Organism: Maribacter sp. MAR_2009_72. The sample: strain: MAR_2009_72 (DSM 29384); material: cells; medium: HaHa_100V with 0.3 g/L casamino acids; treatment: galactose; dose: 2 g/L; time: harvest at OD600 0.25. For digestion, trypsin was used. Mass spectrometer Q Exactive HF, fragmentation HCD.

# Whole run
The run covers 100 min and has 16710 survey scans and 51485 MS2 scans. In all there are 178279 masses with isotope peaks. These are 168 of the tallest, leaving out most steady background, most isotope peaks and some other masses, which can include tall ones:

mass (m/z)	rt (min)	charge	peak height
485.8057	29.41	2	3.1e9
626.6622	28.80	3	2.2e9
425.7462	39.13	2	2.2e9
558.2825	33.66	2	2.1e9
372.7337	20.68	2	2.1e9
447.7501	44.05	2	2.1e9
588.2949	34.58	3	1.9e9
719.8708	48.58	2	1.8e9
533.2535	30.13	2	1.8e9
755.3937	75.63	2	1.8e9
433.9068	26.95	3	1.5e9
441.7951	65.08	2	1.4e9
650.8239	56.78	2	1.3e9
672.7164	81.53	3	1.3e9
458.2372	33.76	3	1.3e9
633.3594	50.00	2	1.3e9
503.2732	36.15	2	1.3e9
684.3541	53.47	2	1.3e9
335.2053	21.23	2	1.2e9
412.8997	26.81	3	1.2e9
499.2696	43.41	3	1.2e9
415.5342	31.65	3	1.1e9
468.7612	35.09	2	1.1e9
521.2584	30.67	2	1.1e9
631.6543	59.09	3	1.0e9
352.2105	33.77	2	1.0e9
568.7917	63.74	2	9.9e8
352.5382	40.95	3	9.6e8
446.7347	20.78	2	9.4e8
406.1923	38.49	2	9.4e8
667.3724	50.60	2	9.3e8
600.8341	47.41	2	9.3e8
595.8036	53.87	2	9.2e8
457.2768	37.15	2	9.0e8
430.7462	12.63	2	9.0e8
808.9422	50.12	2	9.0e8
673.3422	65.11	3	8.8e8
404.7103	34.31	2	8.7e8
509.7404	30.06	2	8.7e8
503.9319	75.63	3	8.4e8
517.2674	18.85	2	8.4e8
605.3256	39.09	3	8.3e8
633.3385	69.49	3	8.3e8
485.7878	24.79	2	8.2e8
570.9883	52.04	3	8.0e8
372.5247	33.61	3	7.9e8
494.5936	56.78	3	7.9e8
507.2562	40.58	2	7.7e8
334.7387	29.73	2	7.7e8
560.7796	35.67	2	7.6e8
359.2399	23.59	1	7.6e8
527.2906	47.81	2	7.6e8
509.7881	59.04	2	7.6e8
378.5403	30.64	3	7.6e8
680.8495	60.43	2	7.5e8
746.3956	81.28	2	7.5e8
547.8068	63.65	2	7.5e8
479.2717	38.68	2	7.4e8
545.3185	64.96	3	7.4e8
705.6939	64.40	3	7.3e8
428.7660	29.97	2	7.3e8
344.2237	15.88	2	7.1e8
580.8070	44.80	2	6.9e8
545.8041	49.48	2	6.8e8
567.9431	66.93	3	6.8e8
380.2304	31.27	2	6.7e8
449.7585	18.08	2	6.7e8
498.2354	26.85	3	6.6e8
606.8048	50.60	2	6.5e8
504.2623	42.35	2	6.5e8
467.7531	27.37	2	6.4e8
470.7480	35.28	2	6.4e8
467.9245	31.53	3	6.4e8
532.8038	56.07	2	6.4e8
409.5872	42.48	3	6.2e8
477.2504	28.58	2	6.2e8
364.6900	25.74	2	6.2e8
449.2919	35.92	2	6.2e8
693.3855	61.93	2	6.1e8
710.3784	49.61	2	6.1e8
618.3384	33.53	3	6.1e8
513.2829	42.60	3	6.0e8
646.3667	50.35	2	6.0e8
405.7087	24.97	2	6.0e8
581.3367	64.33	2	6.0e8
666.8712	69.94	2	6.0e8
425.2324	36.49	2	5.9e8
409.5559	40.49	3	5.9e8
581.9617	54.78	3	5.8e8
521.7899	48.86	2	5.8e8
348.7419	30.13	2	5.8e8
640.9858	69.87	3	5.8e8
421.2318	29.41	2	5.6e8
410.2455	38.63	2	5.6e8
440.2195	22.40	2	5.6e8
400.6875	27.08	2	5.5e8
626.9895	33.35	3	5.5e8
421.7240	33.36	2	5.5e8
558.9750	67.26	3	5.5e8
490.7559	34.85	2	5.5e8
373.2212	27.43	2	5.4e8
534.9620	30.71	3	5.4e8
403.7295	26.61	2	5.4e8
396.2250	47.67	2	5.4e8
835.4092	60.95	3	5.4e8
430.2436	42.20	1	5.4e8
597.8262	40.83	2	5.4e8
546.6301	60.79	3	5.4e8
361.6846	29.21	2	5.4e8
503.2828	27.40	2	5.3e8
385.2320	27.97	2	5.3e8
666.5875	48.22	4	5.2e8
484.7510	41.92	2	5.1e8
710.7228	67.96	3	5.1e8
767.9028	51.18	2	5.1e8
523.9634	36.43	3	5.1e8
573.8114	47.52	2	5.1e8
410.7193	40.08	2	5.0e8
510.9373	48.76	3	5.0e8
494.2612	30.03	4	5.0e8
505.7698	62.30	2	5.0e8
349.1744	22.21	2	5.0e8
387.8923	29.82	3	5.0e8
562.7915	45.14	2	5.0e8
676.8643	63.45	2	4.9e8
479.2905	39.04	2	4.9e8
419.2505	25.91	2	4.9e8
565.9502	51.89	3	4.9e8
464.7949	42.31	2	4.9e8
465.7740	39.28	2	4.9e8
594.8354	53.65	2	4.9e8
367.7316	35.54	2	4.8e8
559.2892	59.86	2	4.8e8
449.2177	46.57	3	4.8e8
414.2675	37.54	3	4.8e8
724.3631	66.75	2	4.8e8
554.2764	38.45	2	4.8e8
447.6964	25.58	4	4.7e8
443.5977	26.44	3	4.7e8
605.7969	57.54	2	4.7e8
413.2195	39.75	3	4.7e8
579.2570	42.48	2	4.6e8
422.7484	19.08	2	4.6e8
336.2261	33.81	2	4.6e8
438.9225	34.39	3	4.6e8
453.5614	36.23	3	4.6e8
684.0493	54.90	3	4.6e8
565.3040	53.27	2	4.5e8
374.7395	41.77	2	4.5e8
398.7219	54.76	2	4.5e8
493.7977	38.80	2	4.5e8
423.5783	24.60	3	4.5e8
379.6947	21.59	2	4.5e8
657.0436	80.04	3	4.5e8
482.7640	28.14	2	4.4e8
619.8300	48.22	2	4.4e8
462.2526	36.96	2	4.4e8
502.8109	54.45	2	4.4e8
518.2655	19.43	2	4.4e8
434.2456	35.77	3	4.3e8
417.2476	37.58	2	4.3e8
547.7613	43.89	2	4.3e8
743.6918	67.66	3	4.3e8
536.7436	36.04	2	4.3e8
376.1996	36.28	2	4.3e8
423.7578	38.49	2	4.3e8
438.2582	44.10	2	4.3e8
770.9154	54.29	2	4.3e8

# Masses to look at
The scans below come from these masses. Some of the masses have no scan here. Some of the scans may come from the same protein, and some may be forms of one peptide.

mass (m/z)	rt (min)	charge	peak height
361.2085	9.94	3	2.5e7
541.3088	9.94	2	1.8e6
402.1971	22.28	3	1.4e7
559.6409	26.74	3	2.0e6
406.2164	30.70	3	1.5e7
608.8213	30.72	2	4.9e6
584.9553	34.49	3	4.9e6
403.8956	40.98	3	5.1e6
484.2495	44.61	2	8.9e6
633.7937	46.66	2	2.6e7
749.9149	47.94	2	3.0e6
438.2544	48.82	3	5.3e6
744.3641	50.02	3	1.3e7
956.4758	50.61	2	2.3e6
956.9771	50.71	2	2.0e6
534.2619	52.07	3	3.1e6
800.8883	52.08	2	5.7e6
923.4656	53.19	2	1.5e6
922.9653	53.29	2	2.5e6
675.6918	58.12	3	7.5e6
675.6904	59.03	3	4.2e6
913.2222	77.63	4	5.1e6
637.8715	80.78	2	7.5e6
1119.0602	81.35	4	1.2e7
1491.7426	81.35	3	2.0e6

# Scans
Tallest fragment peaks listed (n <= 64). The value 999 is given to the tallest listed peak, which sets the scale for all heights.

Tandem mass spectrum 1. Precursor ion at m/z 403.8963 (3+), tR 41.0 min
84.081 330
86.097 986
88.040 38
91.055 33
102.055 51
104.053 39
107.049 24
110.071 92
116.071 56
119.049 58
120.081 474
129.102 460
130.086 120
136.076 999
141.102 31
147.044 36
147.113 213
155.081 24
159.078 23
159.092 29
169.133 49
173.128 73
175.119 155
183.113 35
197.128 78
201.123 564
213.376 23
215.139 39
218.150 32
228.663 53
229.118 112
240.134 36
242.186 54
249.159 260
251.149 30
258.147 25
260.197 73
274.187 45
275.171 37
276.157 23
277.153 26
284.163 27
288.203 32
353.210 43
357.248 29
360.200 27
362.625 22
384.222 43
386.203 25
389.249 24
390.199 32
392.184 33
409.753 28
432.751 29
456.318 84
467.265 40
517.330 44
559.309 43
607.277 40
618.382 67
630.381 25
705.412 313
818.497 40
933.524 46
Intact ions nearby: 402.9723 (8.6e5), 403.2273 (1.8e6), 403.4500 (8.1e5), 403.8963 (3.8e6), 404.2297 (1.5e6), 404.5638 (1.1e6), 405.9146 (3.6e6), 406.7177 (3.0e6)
Proposed peptides:
1. YIDISTLKEK, 0.99
Fragment annotation: {"84.081": "immonium K-NH3", "86.097": "immonium L/I", "88.040": "immonium D", "102.055": "immonium E", "129.102": "y1-H2O+", "130.086": "y1-NH3+", "136.076": "immonium Y", "147.113": "y1+", "173.128": "internal-IS-CO", "183.113": "internal-IS-H2O", "197.128": "internal-TL-H2O", "201.123": "internal-IS", "215.139": "internal-TL", "229.118": "internal-ID", "242.186": "internal-LK", "249.159": "a2+", "258.147": "y2-H2O+", "276.157": "y2+", "277.153": "b2+", "353.210": "y6++", "392.184": "b3+", "409.753": "y7++", "467.265": "y8++", "517.330": "y4+", "618.382": "y5+", "705.412": "y6+", "818.497": "y7+", "933.524": "y8+"}

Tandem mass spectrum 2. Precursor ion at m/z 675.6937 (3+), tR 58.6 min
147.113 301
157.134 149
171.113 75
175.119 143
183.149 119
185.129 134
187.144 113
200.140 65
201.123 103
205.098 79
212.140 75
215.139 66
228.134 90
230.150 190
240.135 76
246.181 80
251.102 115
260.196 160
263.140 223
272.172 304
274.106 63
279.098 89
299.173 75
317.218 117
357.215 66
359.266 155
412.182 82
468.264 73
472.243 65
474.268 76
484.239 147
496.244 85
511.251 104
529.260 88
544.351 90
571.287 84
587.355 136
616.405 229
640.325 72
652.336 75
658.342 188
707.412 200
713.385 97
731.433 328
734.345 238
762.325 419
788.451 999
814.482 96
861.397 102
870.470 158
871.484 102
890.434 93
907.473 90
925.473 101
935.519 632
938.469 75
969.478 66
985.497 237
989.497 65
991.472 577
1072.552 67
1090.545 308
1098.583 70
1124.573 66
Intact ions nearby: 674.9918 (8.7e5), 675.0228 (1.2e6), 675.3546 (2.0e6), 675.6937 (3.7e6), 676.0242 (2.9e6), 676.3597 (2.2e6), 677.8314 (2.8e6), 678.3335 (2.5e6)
Proposed peptides:
1. TKPITGDYDVFGDGTVVIK, 0.90
Fragment annotation: {"147.113": "y1+", "187.144": "internal-IT-CO", "201.123": "internal-TV", "205.098": "internal-FG", "212.140": "b2-H2O+", "215.139": "internal-IT", "230.150": "b2+", "251.102": "internal-DY-CO", "260.196": "y2+", "274.106": "internal-TGD", "279.098": "internal-DY", "357.215": "y7-H2O++", "359.266": "y3+", "468.264": "y9++", "484.239": "internal-PITGD", "496.244": "b9++", "616.405": "y6+", "713.385": "b7+", "731.433": "y7+", "788.451": "y8+", "935.519": "y9+", "991.472": "b9+", "1090.545": "b10+"}

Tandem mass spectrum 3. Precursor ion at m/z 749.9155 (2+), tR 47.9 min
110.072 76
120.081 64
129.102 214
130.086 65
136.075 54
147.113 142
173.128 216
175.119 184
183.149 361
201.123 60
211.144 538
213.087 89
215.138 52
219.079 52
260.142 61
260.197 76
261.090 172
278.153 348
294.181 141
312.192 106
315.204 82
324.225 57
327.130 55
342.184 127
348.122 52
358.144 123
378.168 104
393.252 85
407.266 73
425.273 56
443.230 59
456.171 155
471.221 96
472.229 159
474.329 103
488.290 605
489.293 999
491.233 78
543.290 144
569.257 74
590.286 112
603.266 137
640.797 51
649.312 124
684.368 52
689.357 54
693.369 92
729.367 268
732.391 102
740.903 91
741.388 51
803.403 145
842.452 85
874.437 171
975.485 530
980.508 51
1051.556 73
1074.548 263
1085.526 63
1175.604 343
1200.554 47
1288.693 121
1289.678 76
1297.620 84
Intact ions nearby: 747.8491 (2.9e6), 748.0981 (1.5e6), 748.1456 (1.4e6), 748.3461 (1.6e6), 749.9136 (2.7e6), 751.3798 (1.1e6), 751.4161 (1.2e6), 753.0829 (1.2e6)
Proposed peptides:
1. LPLTVTANVVSNDR, 0.99
Fragment annotation: {"175.119": "y1+", "183.149": "a2+", "211.144": "b2+", "294.181": "internal-PLT-H2O", "312.192": "internal-PLT", "324.225": "b3+", "407.266": "b4-H2O+", "425.273": "b4+", "590.286": "y5+", "684.368": "y13-H2O++", "689.357": "y6+", "693.369": "y13++", "740.903": "prec-H2O++", "741.388": "prec-NH3++", "803.403": "y7+", "874.437": "y8+", "975.485": "y9+", "1074.548": "y10+", "1175.604": "y11+", "1288.693": "y12+"}

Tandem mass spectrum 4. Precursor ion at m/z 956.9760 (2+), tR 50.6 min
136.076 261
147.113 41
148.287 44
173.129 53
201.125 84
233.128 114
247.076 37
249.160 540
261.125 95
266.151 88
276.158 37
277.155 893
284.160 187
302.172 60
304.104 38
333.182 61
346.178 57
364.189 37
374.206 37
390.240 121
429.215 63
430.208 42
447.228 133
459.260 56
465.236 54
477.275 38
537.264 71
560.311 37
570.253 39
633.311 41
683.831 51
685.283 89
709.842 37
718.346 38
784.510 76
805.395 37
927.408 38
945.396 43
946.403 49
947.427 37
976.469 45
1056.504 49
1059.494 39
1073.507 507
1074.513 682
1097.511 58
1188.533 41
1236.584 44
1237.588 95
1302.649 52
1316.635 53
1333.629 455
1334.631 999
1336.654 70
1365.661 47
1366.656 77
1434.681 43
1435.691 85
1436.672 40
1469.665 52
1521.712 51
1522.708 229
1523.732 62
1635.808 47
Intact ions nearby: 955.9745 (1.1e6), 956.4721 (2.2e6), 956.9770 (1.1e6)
Proposed peptides:
1. IYISTPYPGNTAEDIEK via the M+2 peak, 0.99
Protein: Multidrug efflux pump subunit AcrB (SAMN05192545_3180, A0ABY0UVU0, Maribacter dokdonensis)
Fragment annotation: {"136.076": "immonium Y", "147.113": "y1+", "173.129": "internal-IS-CO", "201.125": "internal-IS", "233.128": "internal-PY-CO", "249.160": "a2+", "261.125": "internal-PY", "276.158": "y2+", "277.155": "b2+", "284.160": "internal-IST-H2O", "302.172": "internal-IST", "346.178": "internal-YIS-H2O", "364.189": "internal-YIS", "390.240": "b3+", "459.260": "b4-H2O+", "465.236": "internal-YIST", "477.275": "b4+", "537.264": "y10++", "560.311": "b5-H2O+", "570.253": "internal-PGNTAE", "633.311": "y5+", "805.395": "y7+", "976.469": "y9+", "1056.504": "y10-NH3+", "1073.507": "y10+", "1074.513": "y10+ 13C", "1236.584": "y11+", "1237.588": "y11+ 13C", "1333.629": "y12+", "1334.631": "y12+ 13C", "1434.681": "y13+", "1435.691": "y13+ 13C", "1521.712": "y14+", "1522.708": "b14+", "1635.808": "b15+"}

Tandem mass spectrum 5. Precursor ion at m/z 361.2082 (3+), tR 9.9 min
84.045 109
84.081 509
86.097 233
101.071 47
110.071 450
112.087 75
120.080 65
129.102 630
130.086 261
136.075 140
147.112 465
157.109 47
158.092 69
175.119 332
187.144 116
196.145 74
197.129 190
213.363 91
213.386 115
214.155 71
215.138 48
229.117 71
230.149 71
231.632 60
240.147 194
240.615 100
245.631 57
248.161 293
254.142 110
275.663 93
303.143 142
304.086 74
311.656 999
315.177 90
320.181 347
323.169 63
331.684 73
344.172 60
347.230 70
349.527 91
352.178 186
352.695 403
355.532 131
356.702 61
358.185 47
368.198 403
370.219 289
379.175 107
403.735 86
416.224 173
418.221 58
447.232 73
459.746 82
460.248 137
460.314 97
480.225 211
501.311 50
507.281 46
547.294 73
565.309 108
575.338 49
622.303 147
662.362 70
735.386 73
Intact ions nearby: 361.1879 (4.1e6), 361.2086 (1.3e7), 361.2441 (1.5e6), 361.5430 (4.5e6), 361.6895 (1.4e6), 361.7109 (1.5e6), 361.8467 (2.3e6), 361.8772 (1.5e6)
Proposed peptides:
1. RVNHDLVTK, 0.99
Fragment annotation: {"84.081": "immonium K-NH3", "86.097": "immonium L/I", "110.071": "immonium H", "112.087": "immonium R-NH3", "120.080": "b2-NH3++", "129.102": "y1-H2O+", "130.086": "y1-NH3+", "147.112": "y1+", "229.117": "internal-DL", "230.149": "y2-H2O+", "245.631": "b4-NH3++", "248.161": "y2+", "254.142": "b4++", "303.143": "b5-NH3++", "311.656": "b5++", "347.230": "y3+", "355.532": "prec-NH3+++", "356.702": "y6++", "368.198": "b6++", "370.219": "b3+", "459.746": "b8-NH3++", "460.314": "y4+", "507.281": "b4+", "575.338": "y5+", "622.303": "b5+", "735.386": "b6+"}

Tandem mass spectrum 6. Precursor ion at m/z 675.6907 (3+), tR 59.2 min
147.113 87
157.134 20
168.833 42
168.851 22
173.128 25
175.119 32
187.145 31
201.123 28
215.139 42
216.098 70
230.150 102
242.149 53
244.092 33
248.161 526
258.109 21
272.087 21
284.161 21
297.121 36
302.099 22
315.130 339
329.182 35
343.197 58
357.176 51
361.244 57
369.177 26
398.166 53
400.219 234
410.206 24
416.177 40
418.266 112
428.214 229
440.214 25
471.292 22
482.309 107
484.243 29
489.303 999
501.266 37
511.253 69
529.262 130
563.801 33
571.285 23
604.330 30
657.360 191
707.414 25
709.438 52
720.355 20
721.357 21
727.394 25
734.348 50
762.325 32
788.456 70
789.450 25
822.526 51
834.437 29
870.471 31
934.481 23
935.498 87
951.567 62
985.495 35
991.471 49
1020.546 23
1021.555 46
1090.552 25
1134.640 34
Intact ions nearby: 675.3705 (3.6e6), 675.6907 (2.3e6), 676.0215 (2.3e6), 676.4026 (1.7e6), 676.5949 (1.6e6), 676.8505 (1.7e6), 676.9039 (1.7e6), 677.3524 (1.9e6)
Same precursor as scan 2. The peaks in common include scan 2's b2+, b9+, b10+, y1+ and y8+.
Proposed peptides:
1. TKPITGDYDVFGDGTVVIK, 0.90
Fragment annotation: {"147.113": "y1+", "230.150": "b2+", "734.348": "y14-NH3++", "788.456": "y8+", "991.471": "b9+", "1090.552": "b10+"}

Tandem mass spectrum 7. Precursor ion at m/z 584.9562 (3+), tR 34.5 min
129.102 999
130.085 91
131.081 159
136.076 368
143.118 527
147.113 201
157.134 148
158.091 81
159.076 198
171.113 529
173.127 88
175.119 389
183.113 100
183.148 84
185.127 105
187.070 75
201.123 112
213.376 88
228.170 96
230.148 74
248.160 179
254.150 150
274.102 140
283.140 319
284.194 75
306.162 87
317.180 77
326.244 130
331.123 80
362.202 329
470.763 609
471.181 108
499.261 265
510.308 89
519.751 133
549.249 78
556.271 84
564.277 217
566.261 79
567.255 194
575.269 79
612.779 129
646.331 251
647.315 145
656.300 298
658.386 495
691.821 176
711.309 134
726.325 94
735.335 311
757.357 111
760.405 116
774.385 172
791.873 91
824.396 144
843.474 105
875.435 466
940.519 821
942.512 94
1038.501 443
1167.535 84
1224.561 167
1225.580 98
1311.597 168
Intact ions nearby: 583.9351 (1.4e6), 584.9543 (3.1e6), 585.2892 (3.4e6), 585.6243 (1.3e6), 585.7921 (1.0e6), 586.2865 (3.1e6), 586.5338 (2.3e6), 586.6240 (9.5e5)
Proposed peptides:
1. VAISASGEYTQFHGGTK, 0.99
Fragment annotation: {"129.102": "y1-H2O+", "130.085": "y1-NH3+", "131.081": "internal-SA-CO", "136.076": "immonium Y", "143.118": "a2+", "147.113": "y1+", "157.134": "internal-AI-CO", "159.076": "internal-SA", "171.113": "b2+", "173.127": "internal-IS-CO", "183.113": "internal-IS-H2O", "185.127": "internal-AI", "187.070": "internal-GE", "201.123": "internal-IS", "230.148": "y2-H2O+", "248.160": "y2+", "274.102": "internal-SGE", "284.194": "b3+", "362.202": "y4+", "499.261": "y5+", "519.751": "y9++", "575.269": "y10-H2O++", "612.779": "y11++", "646.331": "y6+", "656.300": "y12++", "691.821": "y13++", "726.325": "y14-H2O++", "735.335": "y14++", "757.357": "y7-NH3+", "774.385": "y7+", "791.873": "y15++", "875.435": "y8+", "1038.501": "y9+", "1167.535": "y10+", "1224.561": "y11+", "1311.597": "y12+"}

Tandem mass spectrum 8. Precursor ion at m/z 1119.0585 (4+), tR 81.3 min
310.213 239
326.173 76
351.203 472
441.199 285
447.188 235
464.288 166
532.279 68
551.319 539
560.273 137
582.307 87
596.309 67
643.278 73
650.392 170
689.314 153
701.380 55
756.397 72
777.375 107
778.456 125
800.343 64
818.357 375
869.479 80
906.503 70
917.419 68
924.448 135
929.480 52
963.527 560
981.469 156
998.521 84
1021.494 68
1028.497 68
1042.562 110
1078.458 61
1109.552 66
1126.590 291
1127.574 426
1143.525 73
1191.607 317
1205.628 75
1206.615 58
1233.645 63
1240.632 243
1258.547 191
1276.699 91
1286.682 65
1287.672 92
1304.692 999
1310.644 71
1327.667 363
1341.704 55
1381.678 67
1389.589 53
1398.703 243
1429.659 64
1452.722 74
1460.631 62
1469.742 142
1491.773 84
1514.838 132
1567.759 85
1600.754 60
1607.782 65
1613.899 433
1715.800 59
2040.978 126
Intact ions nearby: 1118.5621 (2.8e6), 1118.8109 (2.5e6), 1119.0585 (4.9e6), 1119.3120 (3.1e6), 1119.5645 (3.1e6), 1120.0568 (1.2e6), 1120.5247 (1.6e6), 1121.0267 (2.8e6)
Proposed peptides:
1. VYKEEQFGPIIPIVPFSDIEEPLDDMAASNYGQQVSLFGK via the M+2 peak, 0.99
Fragment annotation: {"310.213": "internal-PIV", "326.173": "internal-PLD", "351.203": "y3+", "441.199": "internal-PLDD", "447.188": "internal-PFSD", "464.288": "y4+", "551.319": "y5+", "560.273": "internal-PFSDI", "596.309": "b10++", "643.278": "internal-PLDDMA", "650.392": "y6+", "689.314": "internal-PFSDIE", "701.380": "b12++", "777.375": "b6+", "906.503": "y8+", "924.448": "b7+", "963.527": "y9+", "981.469": "b8+", "1126.590": "y10+", "1191.607": "b10+", "1240.632": "y11+", "1276.699": "a11+", "1286.682": "b11-H2O+", "1287.672": "b11-NH3+", "1304.692": "b11+", "1310.644": "y12-NH3+", "1327.667": "y12+", "1381.678": "y13-NH3+", "1398.703": "y13+", "1429.659": "y26++", "1452.722": "y14-NH3+", "1469.742": "y14+", "1514.838": "b13+", "1607.782": "b29-NH3++", "1613.899": "b14+", "1715.800": "y16+", "2040.978": "y19+"}

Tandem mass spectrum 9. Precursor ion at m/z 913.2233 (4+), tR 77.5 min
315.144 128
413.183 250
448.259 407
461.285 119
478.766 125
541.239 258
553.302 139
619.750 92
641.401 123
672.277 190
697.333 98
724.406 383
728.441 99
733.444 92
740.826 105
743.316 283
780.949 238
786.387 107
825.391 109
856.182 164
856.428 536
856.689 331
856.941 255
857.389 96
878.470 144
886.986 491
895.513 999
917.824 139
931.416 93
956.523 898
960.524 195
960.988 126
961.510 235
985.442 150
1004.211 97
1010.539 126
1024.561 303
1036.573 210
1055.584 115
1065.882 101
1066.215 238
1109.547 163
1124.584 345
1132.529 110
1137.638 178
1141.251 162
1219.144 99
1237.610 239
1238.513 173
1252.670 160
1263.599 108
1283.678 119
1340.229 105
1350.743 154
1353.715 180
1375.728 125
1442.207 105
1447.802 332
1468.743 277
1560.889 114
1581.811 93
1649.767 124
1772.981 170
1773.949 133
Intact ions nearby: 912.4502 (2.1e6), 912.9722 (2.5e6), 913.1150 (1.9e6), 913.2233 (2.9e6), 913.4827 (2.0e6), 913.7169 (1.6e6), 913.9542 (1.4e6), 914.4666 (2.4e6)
Proposed peptides:
1. NIPEWQMAIEFQNKFPDLPLINDPSHITGKR via the M+1 peak, 0.95
Fragment annotation: {"315.144": "internal-WQ", "413.183": "internal-PEW", "448.259": "y8++", "461.285": "y4+", "541.239": "internal-PEWQ", "553.302": "internal-PLIND", "672.277": "internal-PEWQM", "724.406": "y13++", "743.316": "internal-PEWQMA", "780.949": "y14++", "856.428": "b14-H2O++", "886.986": "y16++", "895.513": "y8+", "960.524": "y17++", "1010.539": "y9+", "1024.561": "y18++", "1065.882": "y27+++", "1066.215": "y27+++ 13C", "1124.584": "y10+", "1141.251": "y29+++", "1219.144": "y21++", "1283.678": "y22++", "1340.229": "y23++", "1350.743": "y12+", "1375.728": "y24++", "1447.802": "y13+", "1560.889": "y14+", "1772.981": "y16+"}

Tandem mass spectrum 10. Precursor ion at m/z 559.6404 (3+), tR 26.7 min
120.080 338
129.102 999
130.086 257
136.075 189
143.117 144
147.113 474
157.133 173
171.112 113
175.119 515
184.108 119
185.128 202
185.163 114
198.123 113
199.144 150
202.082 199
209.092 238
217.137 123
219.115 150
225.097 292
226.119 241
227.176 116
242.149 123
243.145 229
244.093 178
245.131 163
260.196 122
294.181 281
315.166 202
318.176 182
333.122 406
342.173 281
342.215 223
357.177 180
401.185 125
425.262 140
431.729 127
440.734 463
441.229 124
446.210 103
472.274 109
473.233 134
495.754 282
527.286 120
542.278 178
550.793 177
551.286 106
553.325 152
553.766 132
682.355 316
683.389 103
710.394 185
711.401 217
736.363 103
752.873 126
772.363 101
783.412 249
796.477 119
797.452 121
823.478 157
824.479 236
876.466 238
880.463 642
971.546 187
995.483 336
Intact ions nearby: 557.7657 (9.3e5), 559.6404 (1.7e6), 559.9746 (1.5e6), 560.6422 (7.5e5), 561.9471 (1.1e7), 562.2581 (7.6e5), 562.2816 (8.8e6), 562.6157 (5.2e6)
Proposed peptides:
1. NKVVLQDPTEQHIR, 0.99
Fragment annotation: {"175.119": "y1+", "226.119": "b2-NH3+", "243.145": "b2+", "342.215": "b3+", "357.177": "internal-LQD", "425.262": "y3+", "431.729": "y7-H2O++", "440.734": "y7++", "553.325": "y4+", "553.766": "y9-NH3++", "682.355": "y5+", "783.412": "y6+", "797.452": "b7+", "880.463": "y7+", "995.483": "y8+"}

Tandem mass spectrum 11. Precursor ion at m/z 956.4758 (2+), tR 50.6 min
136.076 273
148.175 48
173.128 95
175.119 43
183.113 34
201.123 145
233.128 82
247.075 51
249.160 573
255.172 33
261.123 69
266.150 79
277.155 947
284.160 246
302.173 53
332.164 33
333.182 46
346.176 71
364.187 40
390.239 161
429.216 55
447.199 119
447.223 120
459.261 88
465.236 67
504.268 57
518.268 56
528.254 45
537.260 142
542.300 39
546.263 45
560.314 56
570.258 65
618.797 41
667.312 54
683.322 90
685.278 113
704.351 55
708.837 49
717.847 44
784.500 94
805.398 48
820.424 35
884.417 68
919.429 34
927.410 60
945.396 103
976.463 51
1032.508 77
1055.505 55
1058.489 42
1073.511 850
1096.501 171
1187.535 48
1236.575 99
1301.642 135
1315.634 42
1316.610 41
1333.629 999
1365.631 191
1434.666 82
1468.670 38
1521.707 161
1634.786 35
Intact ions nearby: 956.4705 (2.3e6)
Proposed peptides:
1. IYISTPYPGNTAEDIEK via the M+1 peak, 0.99
Protein: Multidrug efflux pump subunit AcrB (SAMN05192545_3180, A0ABY0UVU0, Maribacter dokdonensis)
Fragment annotation: {"136.076": "immonium Y", "173.128": "internal-IS-CO", "183.113": "internal-IS-H2O", "201.123": "internal-IS", "233.128": "internal-PY-CO", "249.160": "a2+", "261.123": "internal-PY", "277.155": "b2+", "284.160": "internal-IST-H2O", "302.173": "internal-IST", "346.176": "internal-YIS-H2O", "364.187": "internal-YIS", "390.239": "b3+", "459.261": "b4-H2O+", "465.236": "internal-YIST", "504.268": "y4+", "528.254": "y10-H2O++", "537.260": "y10++", "560.314": "b5-H2O+", "618.797": "y11++", "667.312": "y12++", "704.351": "y6+", "708.837": "y13-H2O++", "717.847": "y13++", "805.398": "y7+", "820.424": "b7-H2O+", "919.429": "y8+", "976.463": "y9+", "1055.505": "y10-H2O+", "1073.511": "y10+", "1236.575": "y11+", "1315.634": "y12-H2O+", "1316.610": "y12-NH3+", "1333.629": "y12+", "1434.666": "y13+", "1521.707": "y14+", "1634.786": "y15+"}

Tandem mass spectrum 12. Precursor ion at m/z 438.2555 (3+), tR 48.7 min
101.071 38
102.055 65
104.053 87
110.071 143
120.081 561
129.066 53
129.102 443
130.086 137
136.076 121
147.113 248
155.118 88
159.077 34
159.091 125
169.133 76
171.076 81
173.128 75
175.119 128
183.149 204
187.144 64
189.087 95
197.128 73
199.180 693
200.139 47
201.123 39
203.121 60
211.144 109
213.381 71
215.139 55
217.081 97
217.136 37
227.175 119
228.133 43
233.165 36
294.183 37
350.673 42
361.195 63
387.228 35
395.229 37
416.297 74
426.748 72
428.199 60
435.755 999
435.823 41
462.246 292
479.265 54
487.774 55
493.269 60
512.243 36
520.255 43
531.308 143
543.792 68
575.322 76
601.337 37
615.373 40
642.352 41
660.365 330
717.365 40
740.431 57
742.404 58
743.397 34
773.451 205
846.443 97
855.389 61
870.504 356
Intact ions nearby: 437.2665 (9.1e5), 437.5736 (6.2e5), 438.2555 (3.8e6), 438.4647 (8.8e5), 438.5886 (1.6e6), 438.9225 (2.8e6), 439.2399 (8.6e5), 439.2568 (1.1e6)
Proposed peptides:
1. LITDPLEDRLK, 0.99
Protein: Multidrug efflux pump subunit AcrB (SAMN05192545_3180, A0ABY0UVU0, Maribacter dokdonensis)
Fragment annotation: {"102.055": "immonium E", "129.102": "y1-H2O+", "130.086": "y1-NH3+", "147.113": "y1+", "183.149": "internal-PL-CO", "187.144": "internal-IT-CO", "189.087": "internal-TD-CO", "197.128": "internal-IT-H2O", "199.180": "a2+", "200.139": "y3-NH3++", "211.144": "internal-PL", "215.139": "internal-IT", "217.081": "internal-TD", "227.175": "b2+", "387.228": "y6++", "416.297": "y3+", "426.748": "y7-H2O++", "435.755": "y7++", "493.269": "y8++", "543.792": "y9++", "642.352": "y5-H2O+", "660.365": "y5+", "773.451": "y6+", "870.504": "y7+"}

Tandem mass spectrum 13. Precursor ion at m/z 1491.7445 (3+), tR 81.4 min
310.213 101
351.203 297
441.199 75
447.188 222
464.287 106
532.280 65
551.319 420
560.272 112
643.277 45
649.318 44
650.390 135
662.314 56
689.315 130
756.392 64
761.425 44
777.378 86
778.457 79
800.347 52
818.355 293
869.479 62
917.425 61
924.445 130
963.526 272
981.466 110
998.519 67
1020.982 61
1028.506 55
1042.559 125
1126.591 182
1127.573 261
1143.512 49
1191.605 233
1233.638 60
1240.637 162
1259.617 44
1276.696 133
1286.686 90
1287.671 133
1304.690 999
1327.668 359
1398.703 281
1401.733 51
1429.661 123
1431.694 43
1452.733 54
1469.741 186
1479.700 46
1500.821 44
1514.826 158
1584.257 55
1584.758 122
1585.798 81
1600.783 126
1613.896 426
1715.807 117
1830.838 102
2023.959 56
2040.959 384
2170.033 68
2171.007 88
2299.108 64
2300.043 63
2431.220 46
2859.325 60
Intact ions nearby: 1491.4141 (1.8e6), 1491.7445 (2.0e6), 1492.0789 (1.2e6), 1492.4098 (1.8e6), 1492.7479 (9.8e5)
Proposed peptides:
1. VYKEEQFGPIIPIVPFSDIEEPLDDMAASNYGQQVSLFGK via the M+2 peak, 0.99
Fragment annotation: {"310.213": "internal-PIV", "351.203": "y3+", "441.199": "internal-PLDD", "447.188": "internal-PFSD", "464.287": "y4+", "551.319": "y5+", "560.272": "internal-PFSDI", "643.277": "internal-PLDDMA", "649.318": "b5+", "650.390": "y6+", "689.315": "internal-PFSDIE", "761.425": "y7-NH3+", "777.378": "b6+", "924.445": "b7+", "963.526": "y9+", "981.466": "b8+", "1020.982": "y19++", "1126.591": "y10+", "1191.605": "b10+", "1240.637": "y11+", "1276.696": "a11+", "1286.686": "b11-H2O+", "1287.671": "b11-NH3+", "1304.690": "b11+", "1327.668": "y12+", "1398.703": "y13+", "1401.733": "b12+", "1429.661": "y26++", "1469.741": "y14+", "1514.826": "b13+", "1584.257": "y29++", "1584.758": "y29++ 13C", "1600.783": "y15+", "1613.896": "b14+", "1715.807": "y16+", "1830.838": "y17+", "2023.959": "y19-NH3+", "2040.959": "y19+", "2170.033": "y20+", "2431.220": "b21+"}

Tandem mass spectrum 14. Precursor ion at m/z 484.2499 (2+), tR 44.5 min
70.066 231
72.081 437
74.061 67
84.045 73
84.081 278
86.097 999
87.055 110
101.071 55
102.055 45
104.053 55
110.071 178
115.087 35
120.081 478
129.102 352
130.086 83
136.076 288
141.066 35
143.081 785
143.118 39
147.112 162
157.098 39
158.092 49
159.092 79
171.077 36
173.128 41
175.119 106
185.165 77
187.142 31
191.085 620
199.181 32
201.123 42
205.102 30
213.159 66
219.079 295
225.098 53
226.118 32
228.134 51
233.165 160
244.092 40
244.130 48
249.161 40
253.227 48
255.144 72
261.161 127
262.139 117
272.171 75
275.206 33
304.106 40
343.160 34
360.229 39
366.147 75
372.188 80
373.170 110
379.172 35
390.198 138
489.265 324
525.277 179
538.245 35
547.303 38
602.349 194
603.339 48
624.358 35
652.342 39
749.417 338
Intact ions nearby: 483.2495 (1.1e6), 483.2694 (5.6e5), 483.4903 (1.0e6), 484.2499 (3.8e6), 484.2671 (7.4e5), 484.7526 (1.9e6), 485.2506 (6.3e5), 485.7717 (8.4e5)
Proposed peptides:
1. SMFLVQDK, 0.99
Fragment annotation: {"72.081": "immonium V", "84.045": "immonium Q-NH3", "84.081": "immonium K-NH3", "86.097": "immonium L/I", "101.071": "immonium Q", "104.053": "immonium M", "120.081": "immonium F", "129.102": "y1-H2O+", "130.086": "y1-NH3+", "147.112": "y1+", "185.165": "internal-LV-CO", "191.085": "a2+", "213.159": "internal-LV", "219.079": "b2+", "228.134": "internal-VQ", "233.165": "internal-FL-CO", "244.092": "internal-QD", "244.130": "y2-H2O+", "261.161": "internal-FL", "262.139": "y2+", "343.160": "internal-VQD", "360.229": "internal-FLV", "366.147": "b3+", "372.188": "y3-H2O+", "373.170": "y3-NH3+", "390.198": "y3+", "489.265": "y4+", "602.349": "y5+", "749.417": "y6+"}

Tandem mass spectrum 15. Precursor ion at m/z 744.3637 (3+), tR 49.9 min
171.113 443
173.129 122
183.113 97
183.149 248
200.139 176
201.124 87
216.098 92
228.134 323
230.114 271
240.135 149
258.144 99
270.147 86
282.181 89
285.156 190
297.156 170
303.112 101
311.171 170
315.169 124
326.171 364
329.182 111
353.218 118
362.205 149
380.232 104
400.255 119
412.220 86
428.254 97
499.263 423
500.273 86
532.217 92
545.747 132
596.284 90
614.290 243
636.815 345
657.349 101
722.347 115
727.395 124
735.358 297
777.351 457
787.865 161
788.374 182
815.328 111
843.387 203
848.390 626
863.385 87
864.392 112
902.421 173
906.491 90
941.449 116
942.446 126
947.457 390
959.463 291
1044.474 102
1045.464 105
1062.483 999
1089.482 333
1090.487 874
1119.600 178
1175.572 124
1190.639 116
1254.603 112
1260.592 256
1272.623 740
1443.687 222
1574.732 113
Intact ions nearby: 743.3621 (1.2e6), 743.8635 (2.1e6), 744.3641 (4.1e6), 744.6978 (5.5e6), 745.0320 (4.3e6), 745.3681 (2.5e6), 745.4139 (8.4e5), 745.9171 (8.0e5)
Proposed peptides:
1. VAGSLTQMGNPIDVAYDHNTK, 0.99
Fragment annotation: {"171.113": "b2+", "173.129": "internal-SL-CO", "183.113": "internal-SL-H2O", "200.139": "a3+", "201.124": "internal-SL", "216.098": "internal-NT", "228.134": "b3+", "230.114": "internal-TQ", "240.135": "internal-GSL-H2O", "258.144": "internal-GSL", "297.156": "b4-H2O+", "303.112": "internal-MGN", "315.169": "b4+", "326.171": "internal-PID", "329.182": "internal-AGSL", "362.205": "y3+", "400.255": "a5+", "428.254": "b5+", "499.263": "y4+", "596.284": "y5-H2O+", "614.290": "y5+", "636.815": "y11++", "722.347": "y13++", "777.351": "y6+", "787.865": "y14++", "788.374": "y14++ 13C", "843.387": "y15-NH3++", "848.390": "y7+", "902.421": "y16++", "941.449": "b10-H2O+", "942.446": "b10-H2O+ 13C", "947.457": "y8+", "959.463": "b10+", "1044.474": "y9-H2O+", "1045.464": "y9-NH3+", "1062.483": "y9+", "1175.572": "y10+", "1254.603": "y11-H2O+", "1272.623": "y11+", "1443.687": "y13+", "1574.732": "y14+"}

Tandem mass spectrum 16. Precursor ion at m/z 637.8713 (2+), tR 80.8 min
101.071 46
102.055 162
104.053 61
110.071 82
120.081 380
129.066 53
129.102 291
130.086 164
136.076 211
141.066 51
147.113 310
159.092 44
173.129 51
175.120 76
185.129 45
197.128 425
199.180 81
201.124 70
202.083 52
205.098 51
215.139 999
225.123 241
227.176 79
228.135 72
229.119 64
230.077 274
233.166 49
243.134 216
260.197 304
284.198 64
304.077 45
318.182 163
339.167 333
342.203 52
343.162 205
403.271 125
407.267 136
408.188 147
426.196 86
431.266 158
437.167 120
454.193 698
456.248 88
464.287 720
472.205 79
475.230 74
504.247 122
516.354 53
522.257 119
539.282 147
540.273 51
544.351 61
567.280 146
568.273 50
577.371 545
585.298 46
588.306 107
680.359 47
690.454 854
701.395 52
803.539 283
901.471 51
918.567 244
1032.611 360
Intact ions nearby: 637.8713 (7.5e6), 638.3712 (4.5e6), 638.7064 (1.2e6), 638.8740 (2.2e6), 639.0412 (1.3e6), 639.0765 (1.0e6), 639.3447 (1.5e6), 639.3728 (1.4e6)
Proposed peptides:
1. ELNDILIGFLK, 0.99
Fragment annotation: {"102.055": "a1+", "120.081": "immonium F", "129.102": "y1-H2O+", "130.086": "y1-NH3+", "147.113": "y1+", "199.180": "internal-IL-CO", "201.124": "internal-DI-CO", "202.083": "internal-ND-CO", "205.098": "internal-GF", "215.139": "a2+", "225.123": "b2-H2O+", "227.176": "internal-IL", "228.135": "internal-LN", "229.119": "internal-DI", "230.077": "internal-ND", "243.134": "b2+", "260.197": "y2+", "284.198": "internal-LIG", "318.182": "internal-IGF", "339.167": "b3-H2O+", "342.203": "internal-DIL", "343.162": "internal-LND", "407.267": "y3+", "431.266": "internal-LIGF", "454.193": "b4-H2O+", "456.248": "internal-LNDI", "464.287": "y4+", "472.205": "b4+", "567.280": "b5-H2O+", "577.371": "y5+", "680.359": "b6-H2O+", "690.454": "y6+", "803.539": "y7+", "918.567": "y8+", "1032.611": "y9+"}

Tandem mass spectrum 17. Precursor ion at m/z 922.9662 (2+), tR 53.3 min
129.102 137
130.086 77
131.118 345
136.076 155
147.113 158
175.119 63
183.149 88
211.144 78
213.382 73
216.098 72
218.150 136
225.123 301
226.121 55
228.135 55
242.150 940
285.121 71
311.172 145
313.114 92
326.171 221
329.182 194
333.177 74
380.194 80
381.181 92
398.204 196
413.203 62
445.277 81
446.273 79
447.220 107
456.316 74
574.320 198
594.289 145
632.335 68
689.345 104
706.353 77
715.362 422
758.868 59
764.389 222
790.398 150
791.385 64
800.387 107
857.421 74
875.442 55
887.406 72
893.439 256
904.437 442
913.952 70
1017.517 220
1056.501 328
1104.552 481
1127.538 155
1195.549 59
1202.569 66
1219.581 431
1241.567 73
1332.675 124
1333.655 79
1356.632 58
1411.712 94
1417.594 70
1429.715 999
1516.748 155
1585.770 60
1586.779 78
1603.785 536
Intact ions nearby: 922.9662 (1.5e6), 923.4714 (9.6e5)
Proposed peptides:
1. LQSSPLDSLNTDENLAK, 0.99
Fragment annotation: {"129.102": "y1-H2O+", "130.086": "y1-NH3+", "147.113": "y1+", "183.149": "internal-PL-CO", "211.144": "internal-PL", "216.098": "internal-QS", "218.150": "y2+", "225.123": "b2-NH3+", "228.135": "internal-LN", "242.150": "b2+", "311.172": "b3-H2O+", "326.171": "internal-PLD", "329.182": "b3+", "398.204": "b4-H2O+", "413.203": "internal-SPLD", "445.277": "y4+", "574.320": "y5+", "689.345": "y6+", "706.353": "y13-H2O++", "715.362": "y13++", "790.398": "y7+", "857.421": "y16-H2O++", "887.406": "y8-NH3+", "904.437": "y8+", "913.952": "prec-H2O++", "1017.517": "y9+", "1104.552": "y10+", "1219.581": "y11+", "1332.675": "y12+", "1411.712": "y13-H2O+", "1429.715": "y13+", "1516.748": "y14+", "1585.770": "y15-H2O+", "1586.779": "y15-H2O+ 13C", "1603.785": "y15+"}

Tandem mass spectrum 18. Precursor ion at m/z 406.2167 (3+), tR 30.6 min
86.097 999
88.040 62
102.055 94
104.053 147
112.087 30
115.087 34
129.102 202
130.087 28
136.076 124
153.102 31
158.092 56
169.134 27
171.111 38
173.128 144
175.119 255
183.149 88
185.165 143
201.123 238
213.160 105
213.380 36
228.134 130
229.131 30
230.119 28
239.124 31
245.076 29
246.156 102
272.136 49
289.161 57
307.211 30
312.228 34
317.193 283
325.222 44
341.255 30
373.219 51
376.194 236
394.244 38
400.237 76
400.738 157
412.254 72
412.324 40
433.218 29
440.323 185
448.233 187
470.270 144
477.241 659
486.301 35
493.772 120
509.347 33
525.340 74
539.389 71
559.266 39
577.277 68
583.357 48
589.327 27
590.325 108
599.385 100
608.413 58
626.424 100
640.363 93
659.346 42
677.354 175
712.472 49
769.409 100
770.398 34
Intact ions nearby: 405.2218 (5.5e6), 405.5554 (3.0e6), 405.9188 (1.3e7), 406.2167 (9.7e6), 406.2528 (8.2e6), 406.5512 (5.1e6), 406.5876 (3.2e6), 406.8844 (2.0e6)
Proposed peptides:
1. KPVSLDEMAAR, 0.99
Fragment annotation: {"86.097": "immonium L/I", "88.040": "immonium D", "102.055": "immonium E", "104.053": "immonium M", "112.087": "immonium R-NH3", "158.092": "y1-NH3+", "173.128": "internal-SL-CO", "175.119": "y1+", "201.123": "internal-SL", "229.131": "y2-NH3+", "245.076": "internal-DE", "246.156": "y2+", "307.211": "b3-H2O+", "317.193": "y3+", "325.222": "b3+", "394.244": "b4-H2O+", "412.254": "b4+", "448.233": "y4+", "477.241": "b9-H2O++", "525.340": "b5+", "559.266": "y5-H2O+", "577.277": "y5+", "640.363": "b6+", "769.409": "b7+"}
Apparently also in the isolation window: KVLVVSITSNR, 3+, precursor 405.92. Ions: y2+ 289.161, b3+ 341.255, y3+ 376.194, b4+ 440.323, b5+ 539.389, y5+ 590.325, b6+ 626.424, y6+ 677.354

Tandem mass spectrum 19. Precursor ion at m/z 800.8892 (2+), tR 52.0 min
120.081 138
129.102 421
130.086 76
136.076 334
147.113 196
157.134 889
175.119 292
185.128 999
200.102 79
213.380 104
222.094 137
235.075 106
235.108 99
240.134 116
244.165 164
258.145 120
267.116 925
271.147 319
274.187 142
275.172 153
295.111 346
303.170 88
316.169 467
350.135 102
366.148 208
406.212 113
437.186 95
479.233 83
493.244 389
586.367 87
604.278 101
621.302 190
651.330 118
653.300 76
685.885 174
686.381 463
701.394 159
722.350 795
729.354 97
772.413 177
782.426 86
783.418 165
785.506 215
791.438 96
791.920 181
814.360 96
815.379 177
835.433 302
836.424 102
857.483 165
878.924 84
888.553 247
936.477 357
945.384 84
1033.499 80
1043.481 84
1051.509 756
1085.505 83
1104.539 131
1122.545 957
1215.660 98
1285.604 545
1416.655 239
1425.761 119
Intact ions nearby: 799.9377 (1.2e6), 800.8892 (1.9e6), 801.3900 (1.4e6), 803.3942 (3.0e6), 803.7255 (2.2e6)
Proposed peptides:
1. AIMYADTITQSMQK, 0.99
Fragment annotation: {"129.102": "y1-H2O+", "130.086": "y1-NH3+", "136.076": "immonium Y", "147.113": "y1+", "157.134": "a2+", "185.128": "b2+", "235.108": "internal-YA", "258.145": "y2-NH3+", "267.116": "internal-MY-CO", "275.172": "y2+", "295.111": "internal-MY", "316.169": "b3+", "350.135": "internal-YAD", "366.148": "internal-MYA", "406.212": "y3+", "479.233": "b4+", "493.244": "y4+", "604.278": "y5-NH3+", "621.302": "y5+", "722.350": "y6+", "835.433": "y7+", "936.477": "y8+", "1033.499": "y9-H2O+", "1051.509": "y9+", "1104.539": "y10-H2O+", "1122.545": "y10+", "1285.604": "y11+", "1416.655": "y12+"}

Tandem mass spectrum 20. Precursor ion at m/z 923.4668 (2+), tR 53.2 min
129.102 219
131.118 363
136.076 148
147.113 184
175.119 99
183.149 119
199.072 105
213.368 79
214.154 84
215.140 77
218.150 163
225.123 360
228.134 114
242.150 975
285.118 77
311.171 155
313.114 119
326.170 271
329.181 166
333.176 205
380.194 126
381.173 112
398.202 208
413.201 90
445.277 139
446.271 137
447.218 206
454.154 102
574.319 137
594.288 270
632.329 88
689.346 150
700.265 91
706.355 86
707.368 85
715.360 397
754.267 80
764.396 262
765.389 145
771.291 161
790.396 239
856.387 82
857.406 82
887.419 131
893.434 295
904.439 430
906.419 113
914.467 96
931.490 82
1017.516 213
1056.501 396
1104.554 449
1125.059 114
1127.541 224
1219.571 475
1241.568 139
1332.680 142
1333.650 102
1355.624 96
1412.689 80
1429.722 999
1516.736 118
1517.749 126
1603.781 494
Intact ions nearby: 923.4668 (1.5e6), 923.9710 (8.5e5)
Proposed peptides:
1. LQSSPLDSLNTDENLAK via the M+1 peak, 0.99
Fragment annotation: {"129.102": "y1-H2O+", "147.113": "y1+", "214.154": "a2+", "218.150": "y2+", "225.123": "b2-NH3+", "228.134": "internal-LN", "242.150": "b2+", "311.171": "b3-H2O+", "326.170": "internal-PLD", "329.181": "b3+", "398.202": "b4-H2O+", "413.201": "internal-SPLD", "445.277": "y4+", "574.319": "y5+", "689.346": "y6+", "706.355": "y13-H2O++", "715.360": "y13++", "790.396": "y7+", "857.406": "y16-H2O++", "887.419": "y8-NH3+", "904.439": "y8+", "1017.516": "y9+", "1104.554": "y10+", "1219.571": "y11+", "1332.680": "y12+", "1412.689": "y13-NH3+", "1429.722": "y13+", "1516.736": "y14+", "1517.749": "y14+ 13C", "1603.781": "y15+"}

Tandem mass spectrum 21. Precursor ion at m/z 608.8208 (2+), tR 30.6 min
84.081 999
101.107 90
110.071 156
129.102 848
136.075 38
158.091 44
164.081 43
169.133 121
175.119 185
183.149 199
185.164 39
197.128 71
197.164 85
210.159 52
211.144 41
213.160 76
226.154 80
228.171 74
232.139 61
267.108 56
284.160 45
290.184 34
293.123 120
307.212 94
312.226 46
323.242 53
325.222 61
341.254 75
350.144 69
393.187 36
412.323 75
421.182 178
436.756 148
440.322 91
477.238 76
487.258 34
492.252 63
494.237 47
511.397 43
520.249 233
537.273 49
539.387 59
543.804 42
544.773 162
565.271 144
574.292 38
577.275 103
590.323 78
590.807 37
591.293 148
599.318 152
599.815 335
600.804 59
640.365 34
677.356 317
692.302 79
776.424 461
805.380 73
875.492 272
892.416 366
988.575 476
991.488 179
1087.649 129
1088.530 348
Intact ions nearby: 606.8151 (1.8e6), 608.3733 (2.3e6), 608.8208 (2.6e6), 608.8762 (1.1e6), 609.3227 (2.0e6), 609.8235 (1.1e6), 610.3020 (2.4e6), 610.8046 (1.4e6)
Same neutral mass as scan 18, in a different charge state and at about the same time. Shared peaks include that scan's b3+, b6+, y1+ and y5+.
Proposed peptides:
1. KPVSLDEMAAR, 0.99
Fragment annotation: {"84.081": "immonium K-NH3", "101.107": "a1+", "158.091": "y1-NH3+", "175.119": "y1+", "226.154": "b2+", "284.160": "internal-PVS", "307.212": "b3-H2O+", "325.222": "b3+", "477.238": "b9-H2O++", "544.773": "y10++", "577.275": "y5+", "599.815": "prec-H2O++", "640.365": "b6+", "692.302": "y6+", "805.380": "y7+", "892.416": "y8+", "991.488": "y9+", "1088.530": "y10+"}
Apparently also in the isolation window: KVLVVSITSNR, 2+, precursor 608.38. Ions: b2+ 228.171, b3+ 341.254, b4+ 440.322, b5+ 539.387, y5+ 590.323, y6+ 677.356, y7+ 776.424, y8+ 875.492, y9+ 988.575, y10+ 1087.649

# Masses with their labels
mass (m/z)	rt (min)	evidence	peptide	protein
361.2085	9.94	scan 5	RVNHDLVTK	-
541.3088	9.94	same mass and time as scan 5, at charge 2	RVNHDLVTK	-
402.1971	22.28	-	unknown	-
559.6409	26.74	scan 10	NKVVLQDPTEQHIR	-
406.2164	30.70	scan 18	KPVSLDEMAAR	-
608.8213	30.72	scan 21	KPVSLDEMAAR	-
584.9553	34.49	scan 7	VAISASGEYTQFHGGTK	-
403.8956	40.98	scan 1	YIDISTLKEK	-
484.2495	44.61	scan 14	SMFLVQDK	-
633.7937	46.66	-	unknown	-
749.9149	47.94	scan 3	LPLTVTANVVSNDR	-
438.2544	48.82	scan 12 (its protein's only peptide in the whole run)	LITDPLEDRLK	Multidrug efflux pump subunit AcrB (A0ABY0UVU0) (rests on one peptide)
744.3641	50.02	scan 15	VAGSLTQMGNPIDVAYDHNTK	-
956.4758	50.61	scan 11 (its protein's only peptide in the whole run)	IYISTPYPGNTAEDIEK via the M+1 peak	Multidrug efflux pump subunit AcrB (A0ABY0UVU0) (rests on one peptide)
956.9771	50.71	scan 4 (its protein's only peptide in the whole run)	IYISTPYPGNTAEDIEK via the M+2 peak	Multidrug efflux pump subunit AcrB (A0ABY0UVU0) (rests on one peptide)
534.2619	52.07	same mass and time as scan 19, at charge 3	AIMYADTITQSMQK	-
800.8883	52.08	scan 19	AIMYADTITQSMQK	-
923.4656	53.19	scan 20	LQSSPLDSLNTDENLAK via the M+1 peak	-
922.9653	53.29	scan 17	LQSSPLDSLNTDENLAK	-
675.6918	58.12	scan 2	TKPITGDYDVFGDGTVVIK	-
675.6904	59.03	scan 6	TKPITGDYDVFGDGTVVIK	-
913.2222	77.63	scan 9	NIPEWQMAIEFQNKFPDLPLINDPSHITGKR via the M+1 peak	-
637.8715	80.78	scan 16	ELNDILIGFLK	-
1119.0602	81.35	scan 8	VYKEEQFGPIIPIVPFSDIEEPLDDMAASNYGQQVSLFGK via the M+2 peak	-
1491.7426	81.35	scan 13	VYKEEQFGPIIPIVPFSDIEEPLDDMAASNYGQQVSLFGK via the M+2 peak	-

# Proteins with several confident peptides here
- Scans 4, 11 and 12: 2 peptides of Multidrug efflux pump subunit AcrB (SAMN05192545_3180, A0ABY0UVU0, Maribacter dokdonensis). These scans cover residues 56-83 of its 1167 residues.